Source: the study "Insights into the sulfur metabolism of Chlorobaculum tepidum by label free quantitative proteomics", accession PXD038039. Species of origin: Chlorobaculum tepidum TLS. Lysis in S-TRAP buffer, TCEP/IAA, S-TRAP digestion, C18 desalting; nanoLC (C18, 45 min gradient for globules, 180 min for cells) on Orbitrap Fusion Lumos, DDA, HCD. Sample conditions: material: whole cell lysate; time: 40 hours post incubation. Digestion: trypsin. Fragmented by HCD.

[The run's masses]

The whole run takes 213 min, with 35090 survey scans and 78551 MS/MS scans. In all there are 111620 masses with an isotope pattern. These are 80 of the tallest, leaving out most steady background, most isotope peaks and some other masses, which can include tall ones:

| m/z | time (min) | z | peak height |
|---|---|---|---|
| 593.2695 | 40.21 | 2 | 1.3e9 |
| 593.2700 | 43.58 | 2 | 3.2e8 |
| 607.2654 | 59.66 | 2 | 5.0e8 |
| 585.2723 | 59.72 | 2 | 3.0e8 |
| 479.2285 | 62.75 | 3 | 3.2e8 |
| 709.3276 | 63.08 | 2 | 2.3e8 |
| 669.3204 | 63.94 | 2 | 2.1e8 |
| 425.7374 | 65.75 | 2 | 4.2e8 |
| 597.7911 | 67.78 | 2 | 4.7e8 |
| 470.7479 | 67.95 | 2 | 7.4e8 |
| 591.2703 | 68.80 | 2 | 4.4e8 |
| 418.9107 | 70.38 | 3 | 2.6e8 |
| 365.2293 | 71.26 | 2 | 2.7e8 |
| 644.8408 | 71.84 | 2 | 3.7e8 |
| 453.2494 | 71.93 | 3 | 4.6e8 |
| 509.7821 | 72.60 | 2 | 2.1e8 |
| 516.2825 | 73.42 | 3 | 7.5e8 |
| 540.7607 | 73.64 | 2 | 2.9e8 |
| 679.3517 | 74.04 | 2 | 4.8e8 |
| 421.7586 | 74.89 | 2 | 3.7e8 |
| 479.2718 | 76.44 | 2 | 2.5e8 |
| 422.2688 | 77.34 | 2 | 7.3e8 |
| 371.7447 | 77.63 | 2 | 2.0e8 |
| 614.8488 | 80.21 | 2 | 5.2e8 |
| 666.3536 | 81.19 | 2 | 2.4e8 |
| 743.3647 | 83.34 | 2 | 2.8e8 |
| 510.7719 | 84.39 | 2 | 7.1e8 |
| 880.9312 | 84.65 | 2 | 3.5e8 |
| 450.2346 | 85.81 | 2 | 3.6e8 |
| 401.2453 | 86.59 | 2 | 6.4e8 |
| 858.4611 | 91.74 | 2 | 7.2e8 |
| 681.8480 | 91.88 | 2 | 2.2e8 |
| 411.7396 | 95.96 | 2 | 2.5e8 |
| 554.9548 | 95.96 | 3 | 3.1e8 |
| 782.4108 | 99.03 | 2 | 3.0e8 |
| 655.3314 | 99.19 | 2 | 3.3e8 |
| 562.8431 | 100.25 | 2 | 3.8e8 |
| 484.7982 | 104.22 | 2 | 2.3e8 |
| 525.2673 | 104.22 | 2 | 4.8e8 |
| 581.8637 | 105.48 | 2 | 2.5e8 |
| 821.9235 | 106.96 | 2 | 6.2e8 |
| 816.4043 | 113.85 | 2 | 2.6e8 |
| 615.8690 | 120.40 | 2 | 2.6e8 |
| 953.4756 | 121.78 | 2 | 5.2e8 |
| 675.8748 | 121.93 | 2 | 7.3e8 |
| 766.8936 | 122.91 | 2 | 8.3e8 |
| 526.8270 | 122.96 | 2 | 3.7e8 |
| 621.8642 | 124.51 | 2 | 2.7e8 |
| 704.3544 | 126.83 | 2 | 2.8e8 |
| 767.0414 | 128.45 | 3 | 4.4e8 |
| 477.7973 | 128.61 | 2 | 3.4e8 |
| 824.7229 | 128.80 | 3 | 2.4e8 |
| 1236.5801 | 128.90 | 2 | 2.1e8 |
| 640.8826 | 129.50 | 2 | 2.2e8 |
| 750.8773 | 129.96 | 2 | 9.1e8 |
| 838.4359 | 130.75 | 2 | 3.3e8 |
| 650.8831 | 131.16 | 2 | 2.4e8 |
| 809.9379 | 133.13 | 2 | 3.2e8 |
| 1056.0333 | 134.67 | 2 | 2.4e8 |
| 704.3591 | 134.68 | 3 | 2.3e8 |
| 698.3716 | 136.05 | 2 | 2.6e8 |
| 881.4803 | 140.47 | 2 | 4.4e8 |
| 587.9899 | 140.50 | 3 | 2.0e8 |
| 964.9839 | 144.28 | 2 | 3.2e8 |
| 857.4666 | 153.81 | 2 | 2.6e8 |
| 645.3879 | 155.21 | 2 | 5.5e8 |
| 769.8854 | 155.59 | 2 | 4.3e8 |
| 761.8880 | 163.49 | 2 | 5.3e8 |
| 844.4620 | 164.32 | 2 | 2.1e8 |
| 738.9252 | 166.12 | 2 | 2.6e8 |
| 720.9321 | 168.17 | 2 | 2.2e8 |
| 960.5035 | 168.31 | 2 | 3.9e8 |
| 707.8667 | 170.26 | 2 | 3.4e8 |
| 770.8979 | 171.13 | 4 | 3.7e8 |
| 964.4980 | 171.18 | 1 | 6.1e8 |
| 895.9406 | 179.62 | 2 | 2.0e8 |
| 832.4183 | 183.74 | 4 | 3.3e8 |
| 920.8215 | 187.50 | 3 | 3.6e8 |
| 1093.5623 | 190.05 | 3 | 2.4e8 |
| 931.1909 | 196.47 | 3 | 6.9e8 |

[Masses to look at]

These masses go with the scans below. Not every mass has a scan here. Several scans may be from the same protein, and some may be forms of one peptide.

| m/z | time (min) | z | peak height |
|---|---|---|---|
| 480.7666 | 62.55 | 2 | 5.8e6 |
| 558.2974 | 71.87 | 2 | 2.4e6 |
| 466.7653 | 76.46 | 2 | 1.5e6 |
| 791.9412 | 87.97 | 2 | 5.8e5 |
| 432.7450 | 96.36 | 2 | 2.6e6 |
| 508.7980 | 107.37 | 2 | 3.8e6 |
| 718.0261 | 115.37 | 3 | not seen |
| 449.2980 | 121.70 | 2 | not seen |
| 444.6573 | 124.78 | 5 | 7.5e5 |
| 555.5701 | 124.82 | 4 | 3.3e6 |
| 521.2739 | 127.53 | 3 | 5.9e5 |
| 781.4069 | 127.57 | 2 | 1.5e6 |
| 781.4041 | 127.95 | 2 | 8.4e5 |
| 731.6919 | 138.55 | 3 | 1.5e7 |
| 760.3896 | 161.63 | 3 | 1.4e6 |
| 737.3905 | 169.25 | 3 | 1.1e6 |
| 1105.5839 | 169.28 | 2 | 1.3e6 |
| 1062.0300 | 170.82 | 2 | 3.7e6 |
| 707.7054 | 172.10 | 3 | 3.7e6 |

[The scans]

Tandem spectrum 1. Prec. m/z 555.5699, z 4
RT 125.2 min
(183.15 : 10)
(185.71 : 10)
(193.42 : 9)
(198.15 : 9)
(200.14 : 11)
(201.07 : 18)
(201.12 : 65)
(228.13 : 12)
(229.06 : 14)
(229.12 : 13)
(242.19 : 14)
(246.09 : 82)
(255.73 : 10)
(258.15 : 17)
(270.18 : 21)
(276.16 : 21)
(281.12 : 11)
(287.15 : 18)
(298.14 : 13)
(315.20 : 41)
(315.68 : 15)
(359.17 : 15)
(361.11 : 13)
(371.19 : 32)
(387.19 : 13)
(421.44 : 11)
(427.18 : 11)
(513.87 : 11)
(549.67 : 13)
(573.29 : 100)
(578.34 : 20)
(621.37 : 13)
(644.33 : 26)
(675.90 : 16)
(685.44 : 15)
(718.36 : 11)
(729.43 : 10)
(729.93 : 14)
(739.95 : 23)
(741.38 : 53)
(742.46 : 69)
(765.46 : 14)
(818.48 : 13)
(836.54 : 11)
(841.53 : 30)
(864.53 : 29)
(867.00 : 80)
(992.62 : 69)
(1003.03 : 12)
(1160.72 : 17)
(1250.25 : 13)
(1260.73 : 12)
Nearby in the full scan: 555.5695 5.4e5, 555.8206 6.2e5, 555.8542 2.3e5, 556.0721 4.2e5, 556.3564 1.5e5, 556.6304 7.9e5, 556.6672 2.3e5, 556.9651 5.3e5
Call: MNLKPLADRVIVKPAPAEEK, 90%
Explained peaks:
(183.15 : 10) unknown
(185.71 : 10) unknown
(193.42 : 9) unknown
(198.15 : 9) unknown
(200.14 : 11) int. NL-CO
(201.07 : 18) unknown
(201.12 : 65) unknown
(228.13 : 12) int. NL
(229.06 : 14) b2-NH3
(229.12 : 13) unknown
(242.19 : 14) int. LK
(246.09 : 82) b2
(255.73 : 10) unknown
(258.15 : 17) y2-H2O
(270.18 : 21) unknown
(276.16 : 21) y2
(281.12 : 11) unknown
(287.15 : 18) y5^2
(298.14 : 13) int. PAE
(315.20 : 41) unknown
(315.68 : 15) unknown
(359.17 : 15) b3
(361.11 : 13) unknown
(371.19 : 32) y7^2
(387.19 : 13) y3-H2O
(421.44 : 11) unknown
(427.18 : 11) int. PAEE
(513.87 : 11) unknown
(549.67 : 13) b15^3
(573.29 : 100) y5
(578.34 : 20) y16^3
(621.37 : 13) unknown
(644.33 : 26) y6
(675.90 : 16) b12^2
(685.44 : 15) unknown
(718.36 : 11) unknown
(729.43 : 10) unknown
(729.93 : 14) unknown
(739.95 : 23) b13^2
(741.38 : 53) y7
(742.46 : 69) unknown
(765.46 : 14) unknown
(818.48 : 13) y15^2
(836.54 : 11) unknown
(841.53 : 30) unknown
(864.53 : 29) unknown
(867.00 : 80) y16^2
(992.62 : 69) unknown
(1003.03 : 12) unknown
(1160.72 : 17) unknown
(1250.25 : 13) unknown
(1260.73 : 12) unknown

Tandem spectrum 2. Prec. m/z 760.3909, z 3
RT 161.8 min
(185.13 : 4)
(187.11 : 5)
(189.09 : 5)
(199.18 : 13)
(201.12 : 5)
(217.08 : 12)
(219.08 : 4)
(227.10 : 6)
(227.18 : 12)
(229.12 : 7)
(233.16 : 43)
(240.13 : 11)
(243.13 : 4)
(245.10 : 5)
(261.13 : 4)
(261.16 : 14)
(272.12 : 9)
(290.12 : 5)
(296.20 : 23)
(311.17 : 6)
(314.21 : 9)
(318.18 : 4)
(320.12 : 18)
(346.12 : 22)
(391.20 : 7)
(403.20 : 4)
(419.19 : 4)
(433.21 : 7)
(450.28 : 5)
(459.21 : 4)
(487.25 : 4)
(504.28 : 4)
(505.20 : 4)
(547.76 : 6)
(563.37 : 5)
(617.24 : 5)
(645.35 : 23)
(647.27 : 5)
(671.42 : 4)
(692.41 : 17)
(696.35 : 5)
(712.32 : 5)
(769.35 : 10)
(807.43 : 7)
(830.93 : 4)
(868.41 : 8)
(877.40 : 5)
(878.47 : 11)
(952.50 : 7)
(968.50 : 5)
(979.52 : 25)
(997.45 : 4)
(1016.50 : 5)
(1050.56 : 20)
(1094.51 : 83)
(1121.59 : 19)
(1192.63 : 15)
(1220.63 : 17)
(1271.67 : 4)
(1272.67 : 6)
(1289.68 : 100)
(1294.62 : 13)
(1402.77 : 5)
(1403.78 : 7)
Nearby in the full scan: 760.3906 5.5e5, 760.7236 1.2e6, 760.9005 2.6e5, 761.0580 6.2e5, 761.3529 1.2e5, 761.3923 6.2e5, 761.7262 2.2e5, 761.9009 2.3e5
Call: LFGDVSEELPAAATADELFKR, 99%
Explained peaks:
(185.13 : 4) unknown
(187.11 : 5) int. VS
(189.09 : 5) int. SE-CO
(199.18 : 13) unknown
(201.12 : 5) unknown
(217.08 : 12) int. SE
(219.08 : 4) unknown
(227.10 : 6) unknown
(227.18 : 12) unknown
(229.12 : 7) unknown
(233.16 : 43) a2
(240.13 : 11) int. PAA
(243.13 : 4) int. EL
(245.10 : 5) unknown
(261.13 : 4) unknown
(261.16 : 14) b2
(272.12 : 9) int. GDV
(290.12 : 5) unknown
(296.20 : 23) unknown
(311.17 : 6) int. PAAA
(314.21 : 9) unknown
(318.18 : 4) b3
(320.12 : 18) int. FGD
(346.12 : 22) int. SEE
(391.20 : 7) unknown
(403.20 : 4) unknown
(419.19 : 4) int. FGDV
(433.21 : 7) b4
(450.28 : 5) y3
(459.21 : 4) int. SEEL
(487.25 : 4) unknown
(504.28 : 4) unknown
(505.20 : 4) unknown
(547.76 : 6) unknown
(563.37 : 5) y4
(617.24 : 5) unknown
(645.35 : 23) y12^2
(647.27 : 5) unknown
(671.42 : 4) unknown
(692.41 : 17) y5
(696.35 : 5) unknown
(712.32 : 5) unknown
(769.35 : 10) unknown
(807.43 : 7) y6
(830.93 : 4) y15^2
(868.41 : 8) unknown
(877.40 : 5) b8
(878.47 : 11) y7
(952.50 : 7) unknown
(968.50 : 5) unknown
(979.52 : 25) y8
(997.45 : 4) unknown
(1016.50 : 5) unknown
(1050.56 : 20) y9
(1094.51 : 83) unknown
(1121.59 : 19) y10
(1192.63 : 15) y11
(1220.63 : 17) unknown
(1271.67 : 4) y12-H2O
(1272.67 : 6) y12-NH3
(1289.68 : 100) y12
(1294.62 : 13) unknown
(1402.77 : 5) y13
(1403.78 : 7) y13 13C

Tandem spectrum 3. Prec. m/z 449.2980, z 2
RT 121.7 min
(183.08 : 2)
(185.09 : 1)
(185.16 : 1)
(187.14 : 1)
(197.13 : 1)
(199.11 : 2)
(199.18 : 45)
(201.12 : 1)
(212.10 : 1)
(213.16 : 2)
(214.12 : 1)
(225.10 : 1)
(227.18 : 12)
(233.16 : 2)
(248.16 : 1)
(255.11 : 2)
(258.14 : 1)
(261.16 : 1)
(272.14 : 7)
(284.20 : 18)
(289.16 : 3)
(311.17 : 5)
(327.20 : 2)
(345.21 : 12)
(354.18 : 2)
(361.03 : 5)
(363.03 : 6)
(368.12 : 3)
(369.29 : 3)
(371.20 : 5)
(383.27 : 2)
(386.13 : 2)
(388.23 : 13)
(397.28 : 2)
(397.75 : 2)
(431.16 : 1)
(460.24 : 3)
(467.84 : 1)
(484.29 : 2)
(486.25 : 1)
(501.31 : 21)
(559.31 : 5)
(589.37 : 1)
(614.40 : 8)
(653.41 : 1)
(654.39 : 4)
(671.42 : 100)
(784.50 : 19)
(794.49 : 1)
Call: LLGLIVNR, 99%
Explained peaks:
(183.08 : 2) unknown
(185.09 : 1) unknown
(185.16 : 1) int. IV-CO
(187.14 : 1) unknown
(197.13 : 1) unknown
(199.11 : 2) unknown
(199.18 : 45) a2
(201.12 : 1) unknown
(212.10 : 1) unknown
(213.16 : 2) int. IV
(214.12 : 1) int. VN
(225.10 : 1) unknown
(227.18 : 12) b2
(233.16 : 2) unknown
(248.16 : 1) unknown
(255.11 : 2) unknown
(258.14 : 1) unknown
(261.16 : 1) unknown
(272.14 : 7) y2-NH3
(284.20 : 18) b3
(289.16 : 3) y2
(311.17 : 5) unknown
(327.20 : 2) int. IVN
(345.21 : 12) unknown
(354.18 : 2) unknown
(361.03 : 5) unknown
(363.03 : 6) unknown
(368.12 : 3) unknown
(369.29 : 3) a4
(371.20 : 5) y3-NH3
(383.27 : 2) int. GLIV
(386.13 : 2) unknown
(388.23 : 13) y3
(397.28 : 2) b4
(397.75 : 2) unknown
(431.16 : 1) unknown
(460.24 : 3) unknown
(467.84 : 1) unknown
(484.29 : 2) y4-NH3
(486.25 : 1) unknown
(501.31 : 21) y4
(559.31 : 5) unknown
(589.37 : 1) unknown
(614.40 : 8) y5
(653.41 : 1) unknown
(654.39 : 4) y6-NH3
(671.42 : 100) y6
(784.50 : 19) y7
(794.49 : 1) unknown

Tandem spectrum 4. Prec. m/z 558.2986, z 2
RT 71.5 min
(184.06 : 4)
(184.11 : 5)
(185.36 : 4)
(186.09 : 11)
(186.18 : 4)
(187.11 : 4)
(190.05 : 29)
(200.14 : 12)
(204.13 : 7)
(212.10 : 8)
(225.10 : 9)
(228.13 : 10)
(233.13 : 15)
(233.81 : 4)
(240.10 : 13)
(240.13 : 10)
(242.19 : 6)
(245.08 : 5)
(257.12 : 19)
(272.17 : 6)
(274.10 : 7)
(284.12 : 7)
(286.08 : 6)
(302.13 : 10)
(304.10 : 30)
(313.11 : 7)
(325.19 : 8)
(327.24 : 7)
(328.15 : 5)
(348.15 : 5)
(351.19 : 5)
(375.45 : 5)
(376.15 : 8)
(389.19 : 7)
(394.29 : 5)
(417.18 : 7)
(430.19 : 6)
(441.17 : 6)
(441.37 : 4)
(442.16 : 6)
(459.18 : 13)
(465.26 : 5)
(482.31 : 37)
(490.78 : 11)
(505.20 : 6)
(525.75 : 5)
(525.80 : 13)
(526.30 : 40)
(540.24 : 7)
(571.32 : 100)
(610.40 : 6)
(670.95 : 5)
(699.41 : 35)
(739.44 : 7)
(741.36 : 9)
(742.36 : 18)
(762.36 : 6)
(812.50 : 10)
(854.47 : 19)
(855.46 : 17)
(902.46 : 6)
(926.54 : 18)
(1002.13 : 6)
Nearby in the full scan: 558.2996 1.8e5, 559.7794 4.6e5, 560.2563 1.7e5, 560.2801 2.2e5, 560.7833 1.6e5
Call: (ac)-M(ox)NLKPLADR, 99%
Explained peaks:
(184.06 : 4) unknown
(184.11 : 5) unknown
(185.36 : 4) unknown
(186.09 : 11) unknown
(186.18 : 4) unknown
(187.11 : 4) unknown
(190.05 : 29) b1
(200.14 : 12) unknown
(204.13 : 7) unknown
(212.10 : 8) unknown
(225.10 : 9) unknown
(228.13 : 10) unknown
(233.13 : 15) unknown
(233.81 : 4) unknown
(240.10 : 13) b2-CH4SO
(240.13 : 10) unknown
(242.19 : 6) unknown
(245.08 : 5) unknown
(257.12 : 19) unknown
(272.17 : 6) unknown
(274.10 : 7) unknown
(284.12 : 7) unknown
(286.08 : 6) b2-H2O
(302.13 : 10) unknown
(304.10 : 30) b2
(313.11 : 7) unknown
(325.19 : 8) unknown
(327.24 : 7) unknown
(328.15 : 5) unknown
(348.15 : 5) unknown
(351.19 : 5) unknown
(375.45 : 5) unknown
(376.15 : 8) unknown
(389.19 : 7) a3
(394.29 : 5) unknown
(417.18 : 7) b3
(430.19 : 6) unknown
(441.17 : 6) unknown
(441.37 : 4) unknown
(442.16 : 6) unknown
(459.18 : 13) unknown
(465.26 : 5) unknown
(482.31 : 37) unknown
(490.78 : 11) unknown
(505.20 : 6) unknown
(525.75 : 5) unknown
(525.80 : 13) unknown
(526.30 : 40) p-CH4SO^2
(540.24 : 7) unknown
(571.32 : 100) y5
(610.40 : 6) unknown
(670.95 : 5) unknown
(699.41 : 35) y6
(739.44 : 7) unknown
(741.36 : 9) unknown
(742.36 : 18) unknown
(762.36 : 6) unknown
(812.50 : 10) y7
(854.47 : 19) unknown
(855.46 : 17) unknown
(902.46 : 6) unknown
(926.54 : 18) y8
(1002.13 : 6) unknown

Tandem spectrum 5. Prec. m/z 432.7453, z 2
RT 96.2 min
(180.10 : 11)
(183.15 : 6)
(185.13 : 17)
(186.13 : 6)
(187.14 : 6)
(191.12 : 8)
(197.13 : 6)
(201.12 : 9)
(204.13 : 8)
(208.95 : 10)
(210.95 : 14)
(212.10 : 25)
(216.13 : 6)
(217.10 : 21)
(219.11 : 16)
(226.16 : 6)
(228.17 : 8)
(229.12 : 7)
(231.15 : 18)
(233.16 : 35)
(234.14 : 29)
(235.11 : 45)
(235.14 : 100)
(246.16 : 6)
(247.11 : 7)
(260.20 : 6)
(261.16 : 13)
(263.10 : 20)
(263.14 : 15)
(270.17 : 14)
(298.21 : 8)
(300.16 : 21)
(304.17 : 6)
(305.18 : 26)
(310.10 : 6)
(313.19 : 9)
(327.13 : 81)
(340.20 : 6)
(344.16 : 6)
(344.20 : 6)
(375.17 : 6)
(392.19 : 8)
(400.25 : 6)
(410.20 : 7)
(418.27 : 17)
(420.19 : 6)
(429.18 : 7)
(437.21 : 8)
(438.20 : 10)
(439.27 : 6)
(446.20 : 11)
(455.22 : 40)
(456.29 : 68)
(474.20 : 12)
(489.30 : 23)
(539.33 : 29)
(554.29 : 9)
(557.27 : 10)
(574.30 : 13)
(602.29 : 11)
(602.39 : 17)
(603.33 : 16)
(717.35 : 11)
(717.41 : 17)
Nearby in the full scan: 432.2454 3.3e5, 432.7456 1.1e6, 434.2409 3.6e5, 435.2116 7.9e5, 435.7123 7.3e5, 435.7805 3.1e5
Call: FDIALASK, 99%
Explained peaks:
(180.10 : 11) unknown
(183.15 : 6) unknown
(185.13 : 17) unknown
(186.13 : 6) unknown
(187.14 : 6) unknown
(191.12 : 8) unknown
(197.13 : 6) unknown
(201.12 : 9) y4-NH3^2
(204.13 : 8) unknown
(208.95 : 10) unknown
(210.95 : 14) unknown
(212.10 : 25) unknown
(216.13 : 6) y2-H2O
(217.10 : 21) unknown
(219.11 : 16) unknown
(226.16 : 6) unknown
(228.17 : 8) unknown
(229.12 : 7) unknown
(231.15 : 18) unknown
(233.16 : 35) unknown
(234.14 : 29) y2
(235.11 : 45) a2
(235.14 : 100) unknown
(246.16 : 6) unknown
(247.11 : 7) unknown
(260.20 : 6) unknown
(261.16 : 13) unknown
(263.10 : 20) b2
(263.14 : 15) unknown
(270.17 : 14) unknown
(298.21 : 8) unknown
(300.16 : 21) unknown
(304.17 : 6) unknown
(305.18 : 26) y3
(310.10 : 6) unknown
(313.19 : 9) unknown
(327.13 : 81) unknown
(340.20 : 6) unknown
(344.16 : 6) unknown
(344.20 : 6) unknown
(375.17 : 6) unknown
(392.19 : 8) unknown
(400.25 : 6) unknown
(410.20 : 7) unknown
(418.27 : 17) y4
(420.19 : 6) unknown
(429.18 : 7) unknown
(437.21 : 8) unknown
(438.20 : 10) unknown
(439.27 : 6) unknown
(446.20 : 11) unknown
(455.22 : 40) unknown
(456.29 : 68) unknown
(474.20 : 12) unknown
(489.30 : 23) y5
(539.33 : 29) unknown
(554.29 : 9) unknown
(557.27 : 10) unknown
(574.30 : 13) unknown
(602.29 : 11) unknown
(602.39 : 17) y6
(603.33 : 16) unknown
(717.35 : 11) unknown
(717.41 : 17) y7

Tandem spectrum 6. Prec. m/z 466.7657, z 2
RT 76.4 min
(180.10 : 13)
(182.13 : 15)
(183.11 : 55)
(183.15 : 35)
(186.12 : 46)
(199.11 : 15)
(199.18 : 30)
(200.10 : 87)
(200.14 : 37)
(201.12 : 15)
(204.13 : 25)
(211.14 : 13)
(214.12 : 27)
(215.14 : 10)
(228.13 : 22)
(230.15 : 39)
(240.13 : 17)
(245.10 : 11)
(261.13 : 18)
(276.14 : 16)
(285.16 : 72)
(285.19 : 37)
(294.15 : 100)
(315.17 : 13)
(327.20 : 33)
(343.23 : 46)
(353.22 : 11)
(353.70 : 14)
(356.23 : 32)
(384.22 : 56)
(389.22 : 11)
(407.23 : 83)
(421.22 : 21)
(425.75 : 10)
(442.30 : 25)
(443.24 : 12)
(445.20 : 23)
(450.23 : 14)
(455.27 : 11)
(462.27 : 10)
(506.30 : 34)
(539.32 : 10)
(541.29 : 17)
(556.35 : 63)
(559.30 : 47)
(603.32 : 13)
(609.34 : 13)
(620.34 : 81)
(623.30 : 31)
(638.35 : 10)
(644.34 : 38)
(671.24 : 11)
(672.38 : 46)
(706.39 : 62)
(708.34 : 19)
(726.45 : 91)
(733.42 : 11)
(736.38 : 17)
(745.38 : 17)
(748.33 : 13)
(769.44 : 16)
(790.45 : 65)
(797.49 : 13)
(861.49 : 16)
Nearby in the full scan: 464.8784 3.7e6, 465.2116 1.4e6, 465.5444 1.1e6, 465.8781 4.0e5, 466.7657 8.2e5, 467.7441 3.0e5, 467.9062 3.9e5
Call: AAGINVLM(ox)K, 99%
Explained peaks:
(180.10 : 13) unknown
(182.13 : 15) unknown
(183.11 : 55) unknown
(183.15 : 35) unknown
(186.12 : 46) unknown
(199.11 : 15) unknown
(199.18 : 30) unknown
(200.10 : 87) b3
(200.14 : 37) unknown
(201.12 : 15) unknown
(204.13 : 25) unknown
(211.14 : 13) unknown
(214.12 : 27) unknown
(215.14 : 10) unknown
(228.13 : 22) unknown
(230.15 : 39) y2-CH4SO
(240.13 : 17) unknown
(245.10 : 11) unknown
(261.13 : 18) unknown
(276.14 : 16) y2-H2O
(285.16 : 72) int. GIN
(285.19 : 37) unknown
(294.15 : 100) y2
(315.17 : 13) unknown
(327.20 : 33) int. INV
(343.23 : 46) y3-CH4SO
(353.22 : 11) unknown
(353.70 : 14) unknown
(356.23 : 32) unknown
(384.22 : 56) int. GINV
(389.22 : 11) unknown
(407.23 : 83) y3
(421.22 : 21) unknown
(425.75 : 10) unknown
(442.30 : 25) y4-CH4SO
(443.24 : 12) unknown
(445.20 : 23) unknown
(450.23 : 14) unknown
(455.27 : 11) unknown
(462.27 : 10) unknown
(506.30 : 34) y4
(539.32 : 10) unknown
(541.29 : 17) unknown
(556.35 : 63) y5-CH4SO
(559.30 : 47) unknown
(603.32 : 13) y5-NH3
(609.34 : 13) unknown
(620.34 : 81) y5
(623.30 : 31) unknown
(638.35 : 10) unknown
(644.34 : 38) unknown
(671.24 : 11) unknown
(672.38 : 46) unknown
(706.39 : 62) unknown
(708.34 : 19) unknown
(726.45 : 91) y7-CH4SO
(733.42 : 11) y6
(736.38 : 17) unknown
(745.38 : 17) unknown
(748.33 : 13) unknown
(769.44 : 16) unknown
(790.45 : 65) y7
(797.49 : 13) y8-CH4SO
(861.49 : 16) y8

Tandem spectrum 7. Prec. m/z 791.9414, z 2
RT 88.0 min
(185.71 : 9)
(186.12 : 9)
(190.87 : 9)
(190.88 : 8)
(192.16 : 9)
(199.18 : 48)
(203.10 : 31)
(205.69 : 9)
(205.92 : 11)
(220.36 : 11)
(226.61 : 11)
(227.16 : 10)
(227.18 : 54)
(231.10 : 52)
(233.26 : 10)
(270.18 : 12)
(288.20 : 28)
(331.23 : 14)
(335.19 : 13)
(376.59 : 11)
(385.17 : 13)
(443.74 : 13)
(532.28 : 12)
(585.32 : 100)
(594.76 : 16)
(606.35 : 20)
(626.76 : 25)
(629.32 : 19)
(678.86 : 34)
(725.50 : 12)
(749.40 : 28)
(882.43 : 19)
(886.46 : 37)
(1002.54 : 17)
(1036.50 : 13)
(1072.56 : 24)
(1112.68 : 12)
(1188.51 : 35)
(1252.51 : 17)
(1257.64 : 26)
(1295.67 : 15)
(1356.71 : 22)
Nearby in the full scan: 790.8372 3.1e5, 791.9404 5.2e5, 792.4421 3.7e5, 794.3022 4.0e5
Call: LLVGQSVHSETTALK, 90%
Explained peaks:
(185.71 : 9) unknown
(186.12 : 9) unknown
(190.87 : 9) unknown
(190.88 : 8) unknown
(192.16 : 9) unknown
(199.18 : 48) a2
(203.10 : 31) unknown
(205.69 : 9) unknown
(205.92 : 11) unknown
(220.36 : 11) unknown
(226.61 : 11) unknown
(227.16 : 10) unknown
(227.18 : 54) b2
(231.10 : 52) unknown
(233.26 : 10) unknown
(270.18 : 12) int. LVG
(288.20 : 28) unknown
(331.23 : 14) y3
(335.19 : 13) unknown
(376.59 : 11) unknown
(385.17 : 13) unknown
(443.74 : 13) y8^2
(532.28 : 12) unknown
(585.32 : 100) unknown
(594.76 : 16) unknown
(606.35 : 20) unknown
(626.76 : 25) unknown
(629.32 : 19) y12^2
(678.86 : 34) y13^2
(725.50 : 12) unknown
(749.40 : 28) y7
(882.43 : 19) unknown
(886.46 : 37) y8
(1002.54 : 17) unknown
(1036.50 : 13) unknown
(1072.56 : 24) y10
(1112.68 : 12) unknown
(1188.51 : 35) unknown
(1252.51 : 17) unknown
(1257.64 : 26) y12
(1295.67 : 15) unknown
(1356.71 : 22) y13

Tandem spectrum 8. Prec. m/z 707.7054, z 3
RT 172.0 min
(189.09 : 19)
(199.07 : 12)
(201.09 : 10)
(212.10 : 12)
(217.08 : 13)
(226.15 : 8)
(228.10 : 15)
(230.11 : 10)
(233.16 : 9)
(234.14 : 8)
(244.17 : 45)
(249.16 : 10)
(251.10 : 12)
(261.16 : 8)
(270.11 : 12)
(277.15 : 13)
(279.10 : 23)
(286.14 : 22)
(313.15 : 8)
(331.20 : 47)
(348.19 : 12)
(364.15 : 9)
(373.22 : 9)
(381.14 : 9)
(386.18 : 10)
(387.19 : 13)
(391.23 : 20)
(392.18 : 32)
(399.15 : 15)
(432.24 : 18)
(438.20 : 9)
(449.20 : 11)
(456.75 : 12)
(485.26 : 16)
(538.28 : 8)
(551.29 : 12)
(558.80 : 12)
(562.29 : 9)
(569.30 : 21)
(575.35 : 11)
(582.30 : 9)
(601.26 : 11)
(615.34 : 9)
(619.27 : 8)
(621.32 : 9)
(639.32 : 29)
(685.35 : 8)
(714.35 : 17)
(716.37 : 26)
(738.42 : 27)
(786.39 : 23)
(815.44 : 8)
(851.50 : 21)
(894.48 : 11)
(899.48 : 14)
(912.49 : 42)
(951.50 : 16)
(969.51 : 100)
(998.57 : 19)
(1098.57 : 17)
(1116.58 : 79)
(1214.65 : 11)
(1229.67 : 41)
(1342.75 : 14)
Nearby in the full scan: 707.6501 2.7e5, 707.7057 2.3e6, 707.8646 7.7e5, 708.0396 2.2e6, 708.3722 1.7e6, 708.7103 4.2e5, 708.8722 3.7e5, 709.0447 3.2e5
Call: AASTGLDYLLFGPVFHTPSK, 99%
Explained peaks:
(189.09 : 19) int. ST
(199.07 : 12) unknown
(201.09 : 10) unknown
(212.10 : 12) b3-H2O
(217.08 : 13) unknown
(226.15 : 8) unknown
(228.10 : 15) unknown
(230.11 : 10) b3
(233.16 : 9) int. LF-CO
(234.14 : 8) y2
(244.17 : 45) unknown
(249.16 : 10) int. YL-CO
(251.10 : 12) int. DY-CO
(261.16 : 8) int. LF
(270.11 : 12) unknown
(277.15 : 13) int. YL
(279.10 : 23) int. DY
(286.14 : 22) int. GLD
(313.15 : 8) b4-H2O
(331.20 : 47) y3
(348.19 : 12) unknown
(364.15 : 9) unknown
(373.22 : 9) unknown
(381.14 : 9) unknown
(386.18 : 10) int. FHT
(387.19 : 13) int. TGLD
(391.23 : 20) unknown
(392.18 : 32) int. LDY
(399.15 : 15) unknown
(432.24 : 18) y4
(438.20 : 9) unknown
(449.20 : 11) int. GLDY
(456.75 : 12) y8^2
(485.26 : 16) y9^2
(538.28 : 8) unknown
(551.29 : 12) y5-H2O
(558.80 : 12) y10^2
(562.29 : 9) unknown
(569.30 : 21) y5
(575.35 : 11) unknown
(582.30 : 9) int. PVFHT
(601.26 : 11) unknown
(615.34 : 9) y11^2
(619.27 : 8) unknown
(621.32 : 9) unknown
(639.32 : 29) unknown
(685.35 : 8) unknown
(714.35 : 17) unknown
(716.37 : 26) y6
(738.42 : 27) unknown
(786.39 : 23) unknown
(815.44 : 8) y7
(851.50 : 21) unknown
(894.48 : 11) y8-H2O
(899.48 : 14) unknown
(912.49 : 42) y8
(951.50 : 16) y9-H2O
(969.51 : 100) y9
(998.57 : 19) unknown
(1098.57 : 17) y10-H2O
(1116.58 : 79) y10
(1214.65 : 11) unknown
(1229.67 : 41) y11
(1342.75 : 14) y12
Apparently also in the isolation window: EASEFLYALFPK [z=2] - 201.09 (b2); 244.17 (y2); 391.23 (y3); 575.35 (y5); 738.42 (y6); 851.50 (y7); 998.57 (y8); 1214.65 (y10)

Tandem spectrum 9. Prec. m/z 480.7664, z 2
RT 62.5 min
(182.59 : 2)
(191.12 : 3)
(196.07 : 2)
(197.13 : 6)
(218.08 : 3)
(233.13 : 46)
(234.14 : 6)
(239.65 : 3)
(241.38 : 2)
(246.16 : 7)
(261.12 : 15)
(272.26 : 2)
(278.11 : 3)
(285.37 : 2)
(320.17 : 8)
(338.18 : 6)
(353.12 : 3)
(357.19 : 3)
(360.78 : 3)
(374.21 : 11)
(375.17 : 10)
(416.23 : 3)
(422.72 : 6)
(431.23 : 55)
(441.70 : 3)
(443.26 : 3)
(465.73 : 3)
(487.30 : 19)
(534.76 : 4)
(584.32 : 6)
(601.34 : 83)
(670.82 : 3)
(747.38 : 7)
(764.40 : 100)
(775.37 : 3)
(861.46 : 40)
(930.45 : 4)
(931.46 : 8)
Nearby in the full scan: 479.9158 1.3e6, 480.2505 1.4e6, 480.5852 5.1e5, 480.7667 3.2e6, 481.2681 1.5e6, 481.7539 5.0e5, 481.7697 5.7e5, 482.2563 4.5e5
Call: VPYNLQAR, 99%
Explained peaks:
(182.59 : 2) unknown
(191.12 : 3) unknown
(196.07 : 2) unknown
(197.13 : 6) b2
(218.08 : 3) unknown
(233.13 : 46) int. PY-CO
(234.14 : 6) unknown
(239.65 : 3) unknown
(241.38 : 2) unknown
(246.16 : 7) y2
(261.12 : 15) int. PY
(272.26 : 2) unknown
(278.11 : 3) int. YN
(285.37 : 2) unknown
(320.17 : 8) unknown
(338.18 : 6) unknown
(353.12 : 3) unknown
(357.19 : 3) y3-NH3
(360.78 : 3) unknown
(374.21 : 11) y3
(375.17 : 10) int. PYN
(416.23 : 3) unknown
(422.72 : 6) y7-NH3^2
(431.23 : 55) y7^2
(441.70 : 3) unknown
(443.26 : 3) unknown
(465.73 : 3) unknown
(487.30 : 19) y4
(534.76 : 4) unknown
(584.32 : 6) y5-NH3
(601.34 : 83) y5
(670.82 : 3) unknown
(747.38 : 7) y6-NH3
(764.40 : 100) y6
(775.37 : 3) unknown
(861.46 : 40) y7
(930.45 : 4) unknown
(931.46 : 8) unknown

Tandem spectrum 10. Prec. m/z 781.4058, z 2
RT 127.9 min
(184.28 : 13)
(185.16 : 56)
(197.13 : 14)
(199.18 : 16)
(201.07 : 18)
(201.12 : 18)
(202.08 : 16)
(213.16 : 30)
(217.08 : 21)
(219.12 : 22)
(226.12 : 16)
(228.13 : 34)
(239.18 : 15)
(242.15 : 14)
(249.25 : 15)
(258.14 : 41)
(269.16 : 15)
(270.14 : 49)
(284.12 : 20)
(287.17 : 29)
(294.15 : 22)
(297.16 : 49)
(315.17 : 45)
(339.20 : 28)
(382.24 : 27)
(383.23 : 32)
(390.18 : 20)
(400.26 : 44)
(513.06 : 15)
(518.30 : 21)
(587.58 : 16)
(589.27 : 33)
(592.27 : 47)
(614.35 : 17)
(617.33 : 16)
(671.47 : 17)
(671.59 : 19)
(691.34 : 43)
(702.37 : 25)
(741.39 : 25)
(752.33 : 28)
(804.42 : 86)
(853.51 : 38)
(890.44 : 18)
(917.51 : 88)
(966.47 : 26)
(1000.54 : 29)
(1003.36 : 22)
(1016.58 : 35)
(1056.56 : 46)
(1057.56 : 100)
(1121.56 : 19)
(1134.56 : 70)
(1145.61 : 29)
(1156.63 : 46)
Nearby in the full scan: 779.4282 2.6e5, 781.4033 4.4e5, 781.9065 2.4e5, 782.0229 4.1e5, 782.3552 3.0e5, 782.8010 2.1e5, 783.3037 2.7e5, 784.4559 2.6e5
Call: SLSEEVLLVTSNDR, 99%
Explained peaks:
(184.28 : 13) unknown
(185.16 : 56) unknown
(197.13 : 14) unknown
(199.18 : 16) unknown
(201.07 : 18) unknown
(201.12 : 18) b2
(202.08 : 16) unknown
(213.16 : 30) unknown
(217.08 : 21) unknown
(219.12 : 22) unknown
(226.12 : 16) unknown
(228.13 : 34) unknown
(239.18 : 15) unknown
(242.15 : 14) unknown
(249.25 : 15) unknown
(258.14 : 41) unknown
(269.16 : 15) unknown
(270.14 : 49) b3-H2O
(284.12 : 20) unknown
(287.17 : 29) unknown
(294.15 : 22) unknown
(297.16 : 49) unknown
(315.17 : 45) unknown
(339.20 : 28) unknown
(382.24 : 27) unknown
(383.23 : 32) unknown
(390.18 : 20) unknown
(400.26 : 44) unknown
(513.06 : 15) unknown
(518.30 : 21) unknown
(587.58 : 16) unknown
(589.27 : 33) unknown
(592.27 : 47) y5
(614.35 : 17) unknown
(617.33 : 16) unknown
(671.47 : 17) unknown
(671.59 : 19) unknown
(691.34 : 43) y6
(702.37 : 25) unknown
(741.39 : 25) unknown
(752.33 : 28) unknown
(804.42 : 86) y7
(853.51 : 38) unknown
(890.44 : 18) unknown
(917.51 : 88) y8
(966.47 : 26) unknown
(1000.54 : 29) unknown
(1003.36 : 22) unknown
(1016.58 : 35) y9
(1056.56 : 46) unknown
(1057.56 : 100) unknown
(1121.56 : 19) unknown
(1134.56 : 70) unknown
(1145.61 : 29) y10
(1156.63 : 46) unknown

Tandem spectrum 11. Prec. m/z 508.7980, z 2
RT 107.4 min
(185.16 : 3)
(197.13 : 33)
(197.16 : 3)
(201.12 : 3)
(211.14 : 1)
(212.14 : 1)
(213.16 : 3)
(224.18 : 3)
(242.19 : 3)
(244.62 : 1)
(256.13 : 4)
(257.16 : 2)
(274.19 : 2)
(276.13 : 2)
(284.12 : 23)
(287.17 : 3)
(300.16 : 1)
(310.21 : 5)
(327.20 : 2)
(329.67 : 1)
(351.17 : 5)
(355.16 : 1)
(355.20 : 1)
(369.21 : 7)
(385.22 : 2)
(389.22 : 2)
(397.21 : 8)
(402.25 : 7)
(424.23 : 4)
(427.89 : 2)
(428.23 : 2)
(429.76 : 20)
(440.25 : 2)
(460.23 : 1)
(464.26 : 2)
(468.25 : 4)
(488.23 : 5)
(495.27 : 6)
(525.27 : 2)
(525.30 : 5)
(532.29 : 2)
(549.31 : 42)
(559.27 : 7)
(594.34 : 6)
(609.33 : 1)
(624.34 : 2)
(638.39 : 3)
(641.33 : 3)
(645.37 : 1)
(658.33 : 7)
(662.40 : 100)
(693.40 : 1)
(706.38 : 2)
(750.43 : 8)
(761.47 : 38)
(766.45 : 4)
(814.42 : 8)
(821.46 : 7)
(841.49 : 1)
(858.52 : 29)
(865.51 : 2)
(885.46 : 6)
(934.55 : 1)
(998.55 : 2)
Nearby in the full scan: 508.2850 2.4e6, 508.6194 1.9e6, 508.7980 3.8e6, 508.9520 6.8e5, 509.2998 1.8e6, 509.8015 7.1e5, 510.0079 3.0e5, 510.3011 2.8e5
Call: SAPVIFQVR, 99%
Explained peaks:
(185.16 : 3) int. VI-CO
(197.13 : 33) int. PV
(197.16 : 3) unknown
(201.12 : 3) unknown
(211.14 : 1) unknown
(212.14 : 1) unknown
(213.16 : 3) int. VI
(224.18 : 3) unknown
(242.19 : 3) unknown
(244.62 : 1) unknown
(256.13 : 4) b3
(257.16 : 2) y2-NH3
(274.19 : 2) y2
(276.13 : 2) int. FQ
(284.12 : 23) unknown
(287.17 : 3) unknown
(300.16 : 1) unknown
(310.21 : 5) int. PVI
(327.20 : 2) a4
(329.67 : 1) unknown
(351.17 : 5) unknown
(355.16 : 1) unknown
(355.20 : 1) b4
(369.21 : 7) unknown
(385.22 : 2) y3-NH3
(389.22 : 2) int. IFQ
(397.21 : 8) unknown
(402.25 : 7) y3
(424.23 : 4) unknown
(427.89 : 2) unknown
(428.23 : 2) unknown
(429.76 : 20) y7^2
(440.25 : 2) unknown
(460.23 : 1) unknown
(464.26 : 2) unknown
(468.25 : 4) unknown
(488.23 : 5) unknown
(495.27 : 6) unknown
(525.27 : 2) unknown
(525.30 : 5) unknown
(532.29 : 2) y4-NH3
(549.31 : 42) y4
(559.27 : 7) unknown
(594.34 : 6) unknown
(609.33 : 1) unknown
(624.34 : 2) unknown
(638.39 : 3) unknown
(641.33 : 3) unknown
(645.37 : 1) y5-NH3
(658.33 : 7) unknown
(662.40 : 100) y5
(693.40 : 1) unknown
(706.38 : 2) unknown
(750.43 : 8) unknown
(761.47 : 38) y6
(766.45 : 4) unknown
(814.42 : 8) unknown
(821.46 : 7) unknown
(841.49 : 1) y7-NH3
(858.52 : 29) y7
(865.51 : 2) unknown
(885.46 : 6) unknown
(934.55 : 1) unknown
(998.55 : 2) unknown
Apparently also in the isolation window: KLPADIAGVVAHGM(ox)K [z=3] - 242.19 (b2); 351.17 (y3); 488.23 (y4); 525.30 (b5); 559.27 (y5); 638.39 (b6); 658.33 (y6); 766.45 (b8); 814.42 (y8); 865.51 (b9); 885.46 (y9); 998.55 (y10)

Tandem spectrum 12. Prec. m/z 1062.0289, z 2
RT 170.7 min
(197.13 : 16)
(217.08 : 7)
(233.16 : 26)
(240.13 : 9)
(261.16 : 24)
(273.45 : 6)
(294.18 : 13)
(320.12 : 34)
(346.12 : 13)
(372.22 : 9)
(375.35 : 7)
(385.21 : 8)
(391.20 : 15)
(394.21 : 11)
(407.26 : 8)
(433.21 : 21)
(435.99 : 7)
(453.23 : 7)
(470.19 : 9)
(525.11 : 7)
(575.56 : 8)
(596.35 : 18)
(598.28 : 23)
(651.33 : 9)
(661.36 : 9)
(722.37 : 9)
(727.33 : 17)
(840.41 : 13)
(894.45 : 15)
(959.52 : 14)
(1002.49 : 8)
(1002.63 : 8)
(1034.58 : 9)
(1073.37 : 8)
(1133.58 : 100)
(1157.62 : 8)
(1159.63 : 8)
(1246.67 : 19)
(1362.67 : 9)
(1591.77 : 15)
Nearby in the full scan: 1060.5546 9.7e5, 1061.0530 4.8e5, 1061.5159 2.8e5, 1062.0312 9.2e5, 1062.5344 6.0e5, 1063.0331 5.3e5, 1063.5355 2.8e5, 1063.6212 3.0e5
Relative to scan 2, the neutral mass is about 156.11 Da lighter. The peaks in common include scan 2's b2 and b4. Moved by the same mass: that scan's y3 to 294.18 (y2 here), y4 to 407.26 (y3 here), y6 to 651.33 (y5 here), y7 to 722.37 (y6 here), y9 to 894.45 (y8 here).
Call: LFGDVSEELPAAATADELFK, 99%
Explained peaks:
(197.13 : 16) unknown
(217.08 : 7) int. SE
(233.16 : 26) a2
(240.13 : 9) int. PAA
(261.16 : 24) b2
(273.45 : 6) unknown
(294.18 : 13) y2
(320.12 : 34) int. FGD
(346.12 : 13) int. SEE
(372.22 : 9) unknown
(375.35 : 7) unknown
(385.21 : 8) unknown
(391.20 : 15) unknown
(394.21 : 11) unknown
(407.26 : 8) y3
(433.21 : 21) b4
(435.99 : 7) unknown
(453.23 : 7) unknown
(470.19 : 9) unknown
(525.11 : 7) unknown
(575.56 : 8) unknown
(596.35 : 18) unknown
(598.28 : 23) unknown
(651.33 : 9) y5
(661.36 : 9) unknown
(722.37 : 9) y6
(727.33 : 17) unknown
(840.41 : 13) unknown
(894.45 : 15) y8
(959.52 : 14) unknown
(1002.49 : 8) unknown
(1002.63 : 8) unknown
(1034.58 : 9) unknown
(1073.37 : 8) unknown
(1133.58 : 100) y11
(1157.62 : 8) unknown
(1159.63 : 8) unknown
(1246.67 : 19) y12
(1362.67 : 9) unknown
(1591.77 : 15) y15

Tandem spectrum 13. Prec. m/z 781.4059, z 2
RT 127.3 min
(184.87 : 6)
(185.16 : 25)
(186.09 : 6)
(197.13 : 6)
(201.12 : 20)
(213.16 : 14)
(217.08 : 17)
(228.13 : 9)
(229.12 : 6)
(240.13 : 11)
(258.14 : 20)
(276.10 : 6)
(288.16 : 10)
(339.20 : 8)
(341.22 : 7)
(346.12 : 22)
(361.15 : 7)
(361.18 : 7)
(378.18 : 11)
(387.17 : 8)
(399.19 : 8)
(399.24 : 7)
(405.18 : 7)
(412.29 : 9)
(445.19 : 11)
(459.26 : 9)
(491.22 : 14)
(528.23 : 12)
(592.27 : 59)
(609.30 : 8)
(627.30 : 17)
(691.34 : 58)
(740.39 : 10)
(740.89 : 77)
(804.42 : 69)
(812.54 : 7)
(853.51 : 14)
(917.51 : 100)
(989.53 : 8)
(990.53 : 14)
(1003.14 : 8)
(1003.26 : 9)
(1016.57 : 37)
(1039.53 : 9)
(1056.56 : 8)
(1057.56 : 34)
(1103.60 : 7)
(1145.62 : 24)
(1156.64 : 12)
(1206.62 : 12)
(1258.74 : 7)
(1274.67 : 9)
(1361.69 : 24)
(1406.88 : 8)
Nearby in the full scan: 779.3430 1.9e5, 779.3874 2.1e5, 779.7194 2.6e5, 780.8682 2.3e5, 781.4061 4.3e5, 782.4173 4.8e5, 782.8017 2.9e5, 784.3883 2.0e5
The same precursor as scan 10. Recurring here: scan 10's b2, y5, y6, y7, y8, y9 and y10.
Call: SLSEEVLLVTSNDR, 99%
Explained peaks:
(184.87 : 6) unknown
(185.16 : 25) int. VL-CO
(186.09 : 6) unknown
(197.13 : 6) unknown
(201.12 : 20) b2
(213.16 : 14) int. VL
(217.08 : 17) int. SE
(228.13 : 9) unknown
(229.12 : 6) int. EV
(240.13 : 11) unknown
(258.14 : 20) unknown
(276.10 : 6) unknown
(288.16 : 10) b3
(339.20 : 8) unknown
(341.22 : 7) unknown
(346.12 : 22) int. SEE
(361.15 : 7) unknown
(361.18 : 7) unknown
(378.18 : 11) unknown
(387.17 : 8) y3-NH3
(399.19 : 8) b4-H2O
(399.24 : 7) unknown
(405.18 : 7) unknown
(412.29 : 9) unknown
(445.19 : 11) int. SEEV
(459.26 : 9) y8^2
(491.22 : 14) y4
(528.23 : 12) b5-H2O
(592.27 : 59) y5
(609.30 : 8) unknown
(627.30 : 17) b6-H2O
(691.34 : 58) y6
(740.39 : 10) b7-H2O
(740.89 : 77) unknown
(804.42 : 69) y7
(812.54 : 7) unknown
(853.51 : 14) unknown
(917.51 : 100) y8
(989.53 : 8) unknown
(990.53 : 14) unknown
(1003.14 : 8) unknown
(1003.26 : 9) unknown
(1016.57 : 37) y9
(1039.53 : 9) unknown
(1056.56 : 8) unknown
(1057.56 : 34) unknown
(1103.60 : 7) unknown
(1145.62 : 24) y10
(1156.64 : 12) unknown
(1206.62 : 12) unknown
(1258.74 : 7) unknown
(1274.67 : 9) y11
(1361.69 : 24) y12
(1406.88 : 8) unknown

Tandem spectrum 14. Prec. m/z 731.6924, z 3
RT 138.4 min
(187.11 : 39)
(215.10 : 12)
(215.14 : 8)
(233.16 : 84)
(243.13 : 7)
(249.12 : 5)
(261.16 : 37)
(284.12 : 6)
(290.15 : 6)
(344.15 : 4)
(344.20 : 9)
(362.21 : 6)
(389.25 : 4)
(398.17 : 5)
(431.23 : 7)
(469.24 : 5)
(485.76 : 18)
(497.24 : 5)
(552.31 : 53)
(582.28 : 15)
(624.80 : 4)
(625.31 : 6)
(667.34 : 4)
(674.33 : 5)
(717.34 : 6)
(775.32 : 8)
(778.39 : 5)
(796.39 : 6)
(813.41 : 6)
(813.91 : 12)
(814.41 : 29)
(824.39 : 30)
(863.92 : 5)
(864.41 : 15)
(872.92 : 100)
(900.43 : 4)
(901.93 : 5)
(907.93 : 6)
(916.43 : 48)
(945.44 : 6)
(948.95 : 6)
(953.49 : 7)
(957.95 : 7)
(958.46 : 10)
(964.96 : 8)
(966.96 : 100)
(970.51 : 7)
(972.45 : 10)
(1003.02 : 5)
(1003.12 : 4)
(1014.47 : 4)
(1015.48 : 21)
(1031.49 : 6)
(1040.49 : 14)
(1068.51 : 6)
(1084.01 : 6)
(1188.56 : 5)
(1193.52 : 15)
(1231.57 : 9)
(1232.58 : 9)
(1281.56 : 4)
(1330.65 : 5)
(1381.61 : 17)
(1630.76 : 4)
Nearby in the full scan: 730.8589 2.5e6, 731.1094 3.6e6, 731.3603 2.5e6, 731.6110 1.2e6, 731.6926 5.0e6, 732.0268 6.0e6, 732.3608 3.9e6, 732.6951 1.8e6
Call: not identified

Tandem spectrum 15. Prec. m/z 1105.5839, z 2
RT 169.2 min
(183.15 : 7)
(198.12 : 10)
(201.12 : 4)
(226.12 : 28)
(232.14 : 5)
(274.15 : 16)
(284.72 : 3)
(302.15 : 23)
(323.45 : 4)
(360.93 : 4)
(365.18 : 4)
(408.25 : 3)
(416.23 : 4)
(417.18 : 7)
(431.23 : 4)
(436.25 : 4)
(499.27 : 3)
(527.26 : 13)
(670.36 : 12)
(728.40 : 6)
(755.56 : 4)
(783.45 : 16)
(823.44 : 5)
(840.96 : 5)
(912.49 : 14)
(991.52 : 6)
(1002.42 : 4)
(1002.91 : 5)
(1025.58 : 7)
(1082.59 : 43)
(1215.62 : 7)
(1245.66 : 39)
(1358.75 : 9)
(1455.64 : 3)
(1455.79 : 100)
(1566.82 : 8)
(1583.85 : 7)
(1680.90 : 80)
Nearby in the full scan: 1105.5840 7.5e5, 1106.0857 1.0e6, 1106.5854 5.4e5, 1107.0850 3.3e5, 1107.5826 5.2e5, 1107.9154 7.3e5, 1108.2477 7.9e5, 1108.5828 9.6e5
Call: DIPGFPQPIYGIELGGPQVGR, 99%
Explained peaks:
(183.15 : 7) unknown
(198.12 : 10) int. PQ-CO
(201.12 : 4) a2
(226.12 : 28) int. PQ
(232.14 : 5) y2
(274.15 : 16) unknown
(284.72 : 3) unknown
(302.15 : 23) int. PGF
(323.45 : 4) unknown
(360.93 : 4) unknown
(365.18 : 4) b4-H2O
(408.25 : 3) unknown
(416.23 : 4) unknown
(417.18 : 7) unknown
(431.23 : 4) int. PIYG
(436.25 : 4) int. PQPI
(499.27 : 3) unknown
(527.26 : 13) int. PGFPQ
(670.36 : 12) y7
(728.40 : 6) y14^2
(755.56 : 4) unknown
(783.45 : 16) y8
(823.44 : 5) unknown
(840.96 : 5) y16^2
(912.49 : 14) y9
(991.52 : 6) y19^2
(1002.42 : 4) unknown
(1002.91 : 5) unknown
(1025.58 : 7) y10
(1082.59 : 43) y11
(1215.62 : 7) unknown
(1245.66 : 39) y12
(1358.75 : 9) y13
(1455.64 : 3) unknown
(1455.79 : 100) y14
(1566.82 : 8) y15-NH3
(1583.85 : 7) y15
(1680.90 : 80) y16

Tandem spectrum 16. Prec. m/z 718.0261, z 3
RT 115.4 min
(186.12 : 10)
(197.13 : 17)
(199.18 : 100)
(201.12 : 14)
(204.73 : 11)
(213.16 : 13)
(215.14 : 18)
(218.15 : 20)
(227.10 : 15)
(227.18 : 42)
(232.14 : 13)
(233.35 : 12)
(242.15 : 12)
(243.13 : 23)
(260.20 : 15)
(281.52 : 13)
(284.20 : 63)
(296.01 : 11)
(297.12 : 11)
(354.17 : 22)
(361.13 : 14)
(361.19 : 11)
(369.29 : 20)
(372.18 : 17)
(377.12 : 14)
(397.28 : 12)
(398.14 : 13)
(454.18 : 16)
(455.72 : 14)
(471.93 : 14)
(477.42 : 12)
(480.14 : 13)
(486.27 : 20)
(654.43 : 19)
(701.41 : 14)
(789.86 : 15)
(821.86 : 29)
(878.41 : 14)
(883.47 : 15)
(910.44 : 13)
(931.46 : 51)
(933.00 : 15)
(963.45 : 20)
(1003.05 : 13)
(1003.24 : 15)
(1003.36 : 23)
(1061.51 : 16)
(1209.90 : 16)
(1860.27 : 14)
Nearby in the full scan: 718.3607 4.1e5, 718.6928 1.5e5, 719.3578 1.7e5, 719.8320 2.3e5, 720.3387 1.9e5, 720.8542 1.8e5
Compared with scan 3, this peptide measures about 1254.48 Da heavier. Recurring here: scan 3's b2, b3 and b4.
Call: LLGLIVNRDDGSGM(ox)AENYAK, 90%
Explained peaks:
(186.12 : 10) unknown
(197.13 : 17) unknown
(199.18 : 100) a2
(201.12 : 14) y2-NH3
(204.73 : 11) unknown
(213.16 : 13) unknown
(215.14 : 18) unknown
(218.15 : 20) y2
(227.10 : 15) unknown
(227.18 : 42) b2
(232.14 : 13) unknown
(233.35 : 12) unknown
(242.15 : 12) unknown
(243.13 : 23) unknown
(260.20 : 15) unknown
(281.52 : 13) unknown
(284.20 : 63) b3
(296.01 : 11) unknown
(297.12 : 11) unknown
(354.17 : 22) unknown
(361.13 : 14) unknown
(361.19 : 11) unknown
(369.29 : 20) a4
(372.18 : 17) unknown
(377.12 : 14) unknown
(397.28 : 12) b4
(398.14 : 13) unknown
(454.18 : 16) unknown
(455.72 : 14) unknown
(471.93 : 14) unknown
(477.42 : 12) unknown
(480.14 : 13) unknown
(486.27 : 20) unknown
(654.43 : 19) unknown
(701.41 : 14) unknown
(789.86 : 15) y15-CH4SO^2
(821.86 : 29) y15^2
(878.41 : 14) y16^2
(883.47 : 15) unknown
(910.44 : 13) unknown
(931.46 : 51) y18-CH4SO^2
(933.00 : 15) unknown
(963.45 : 20) y18^2
(1003.05 : 13) unknown
(1003.24 : 15) unknown
(1003.36 : 23) unknown
(1061.51 : 16) unknown
(1209.90 : 16) unknown
(1860.27 : 14) unknown

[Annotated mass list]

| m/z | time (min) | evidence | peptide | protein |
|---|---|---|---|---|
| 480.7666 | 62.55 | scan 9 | VPYNLQAR | bchX |
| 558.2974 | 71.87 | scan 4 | (ac)-M(ox)NLKPLADR | groES |
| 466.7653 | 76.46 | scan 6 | AAGINVLM(ox)K | bchX |
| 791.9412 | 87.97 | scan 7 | LLVGQSVHSETTALK | Thiamine-phosphate pyrophosphorylase, putative (Q8KD80) |
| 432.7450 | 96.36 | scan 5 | FDIALASK | Thiamine-phosphate pyrophosphorylase, putative (Q8KD80) |
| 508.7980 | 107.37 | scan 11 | SAPVIFQVR | Thiamine-phosphate pyrophosphorylase, putative (Q8KD80) |
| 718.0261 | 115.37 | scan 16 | LLGLIVNRDDGSGM(ox)AENYAK | bchX |
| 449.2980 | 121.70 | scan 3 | LLGLIVNR | bchX |
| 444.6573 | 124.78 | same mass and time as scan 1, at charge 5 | MNLKPLADRVIVKPAPAEEK | groES |
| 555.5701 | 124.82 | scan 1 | MNLKPLADRVIVKPAPAEEK | groES |
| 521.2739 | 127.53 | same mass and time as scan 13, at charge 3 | SLSEEVLLVTSNDR | bchX |
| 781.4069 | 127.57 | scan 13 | SLSEEVLLVTSNDR | bchX |
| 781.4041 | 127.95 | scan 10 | SLSEEVLLVTSNDR | bchX |
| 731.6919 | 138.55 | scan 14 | unknown | - |
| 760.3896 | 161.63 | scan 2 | LFGDVSEELPAAATADELFKR | bchX |
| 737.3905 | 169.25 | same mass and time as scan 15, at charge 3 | DIPGFPQPIYGIELGGPQVGR | bchX |
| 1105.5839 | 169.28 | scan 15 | DIPGFPQPIYGIELGGPQVGR | bchX |
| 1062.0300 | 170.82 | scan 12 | LFGDVSEELPAAATADELFK | bchX |
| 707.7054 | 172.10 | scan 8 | AASTGLDYLLFGPVFHTPSK | Thiamine-phosphate pyrophosphorylase, putative (Q8KD80) |

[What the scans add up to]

- Scans 1 and 4: 2 peptides of Co-chaperonin GroES (groES, Q8KF03). These scans cover residues 1-20 of its 95 residues.
- Scans 2, 3, 6, 9, 10, 12, 13, 15 and 16: 8 peptides of Chlorophyllide reductase, BchX subunit (bchX, Q8KCJ6). These scans cover residues 101-121, 168-181, 206-242 and 289-309 of its 384 residues.
- Scans 5, 7, 8 and 11: 4 peptides of Thiamine-phosphate pyrophosphorylase, putative (CT1174, Q8KD80). These scans cover residues 43-51, 84-91 and 114-148 of its 218 residues.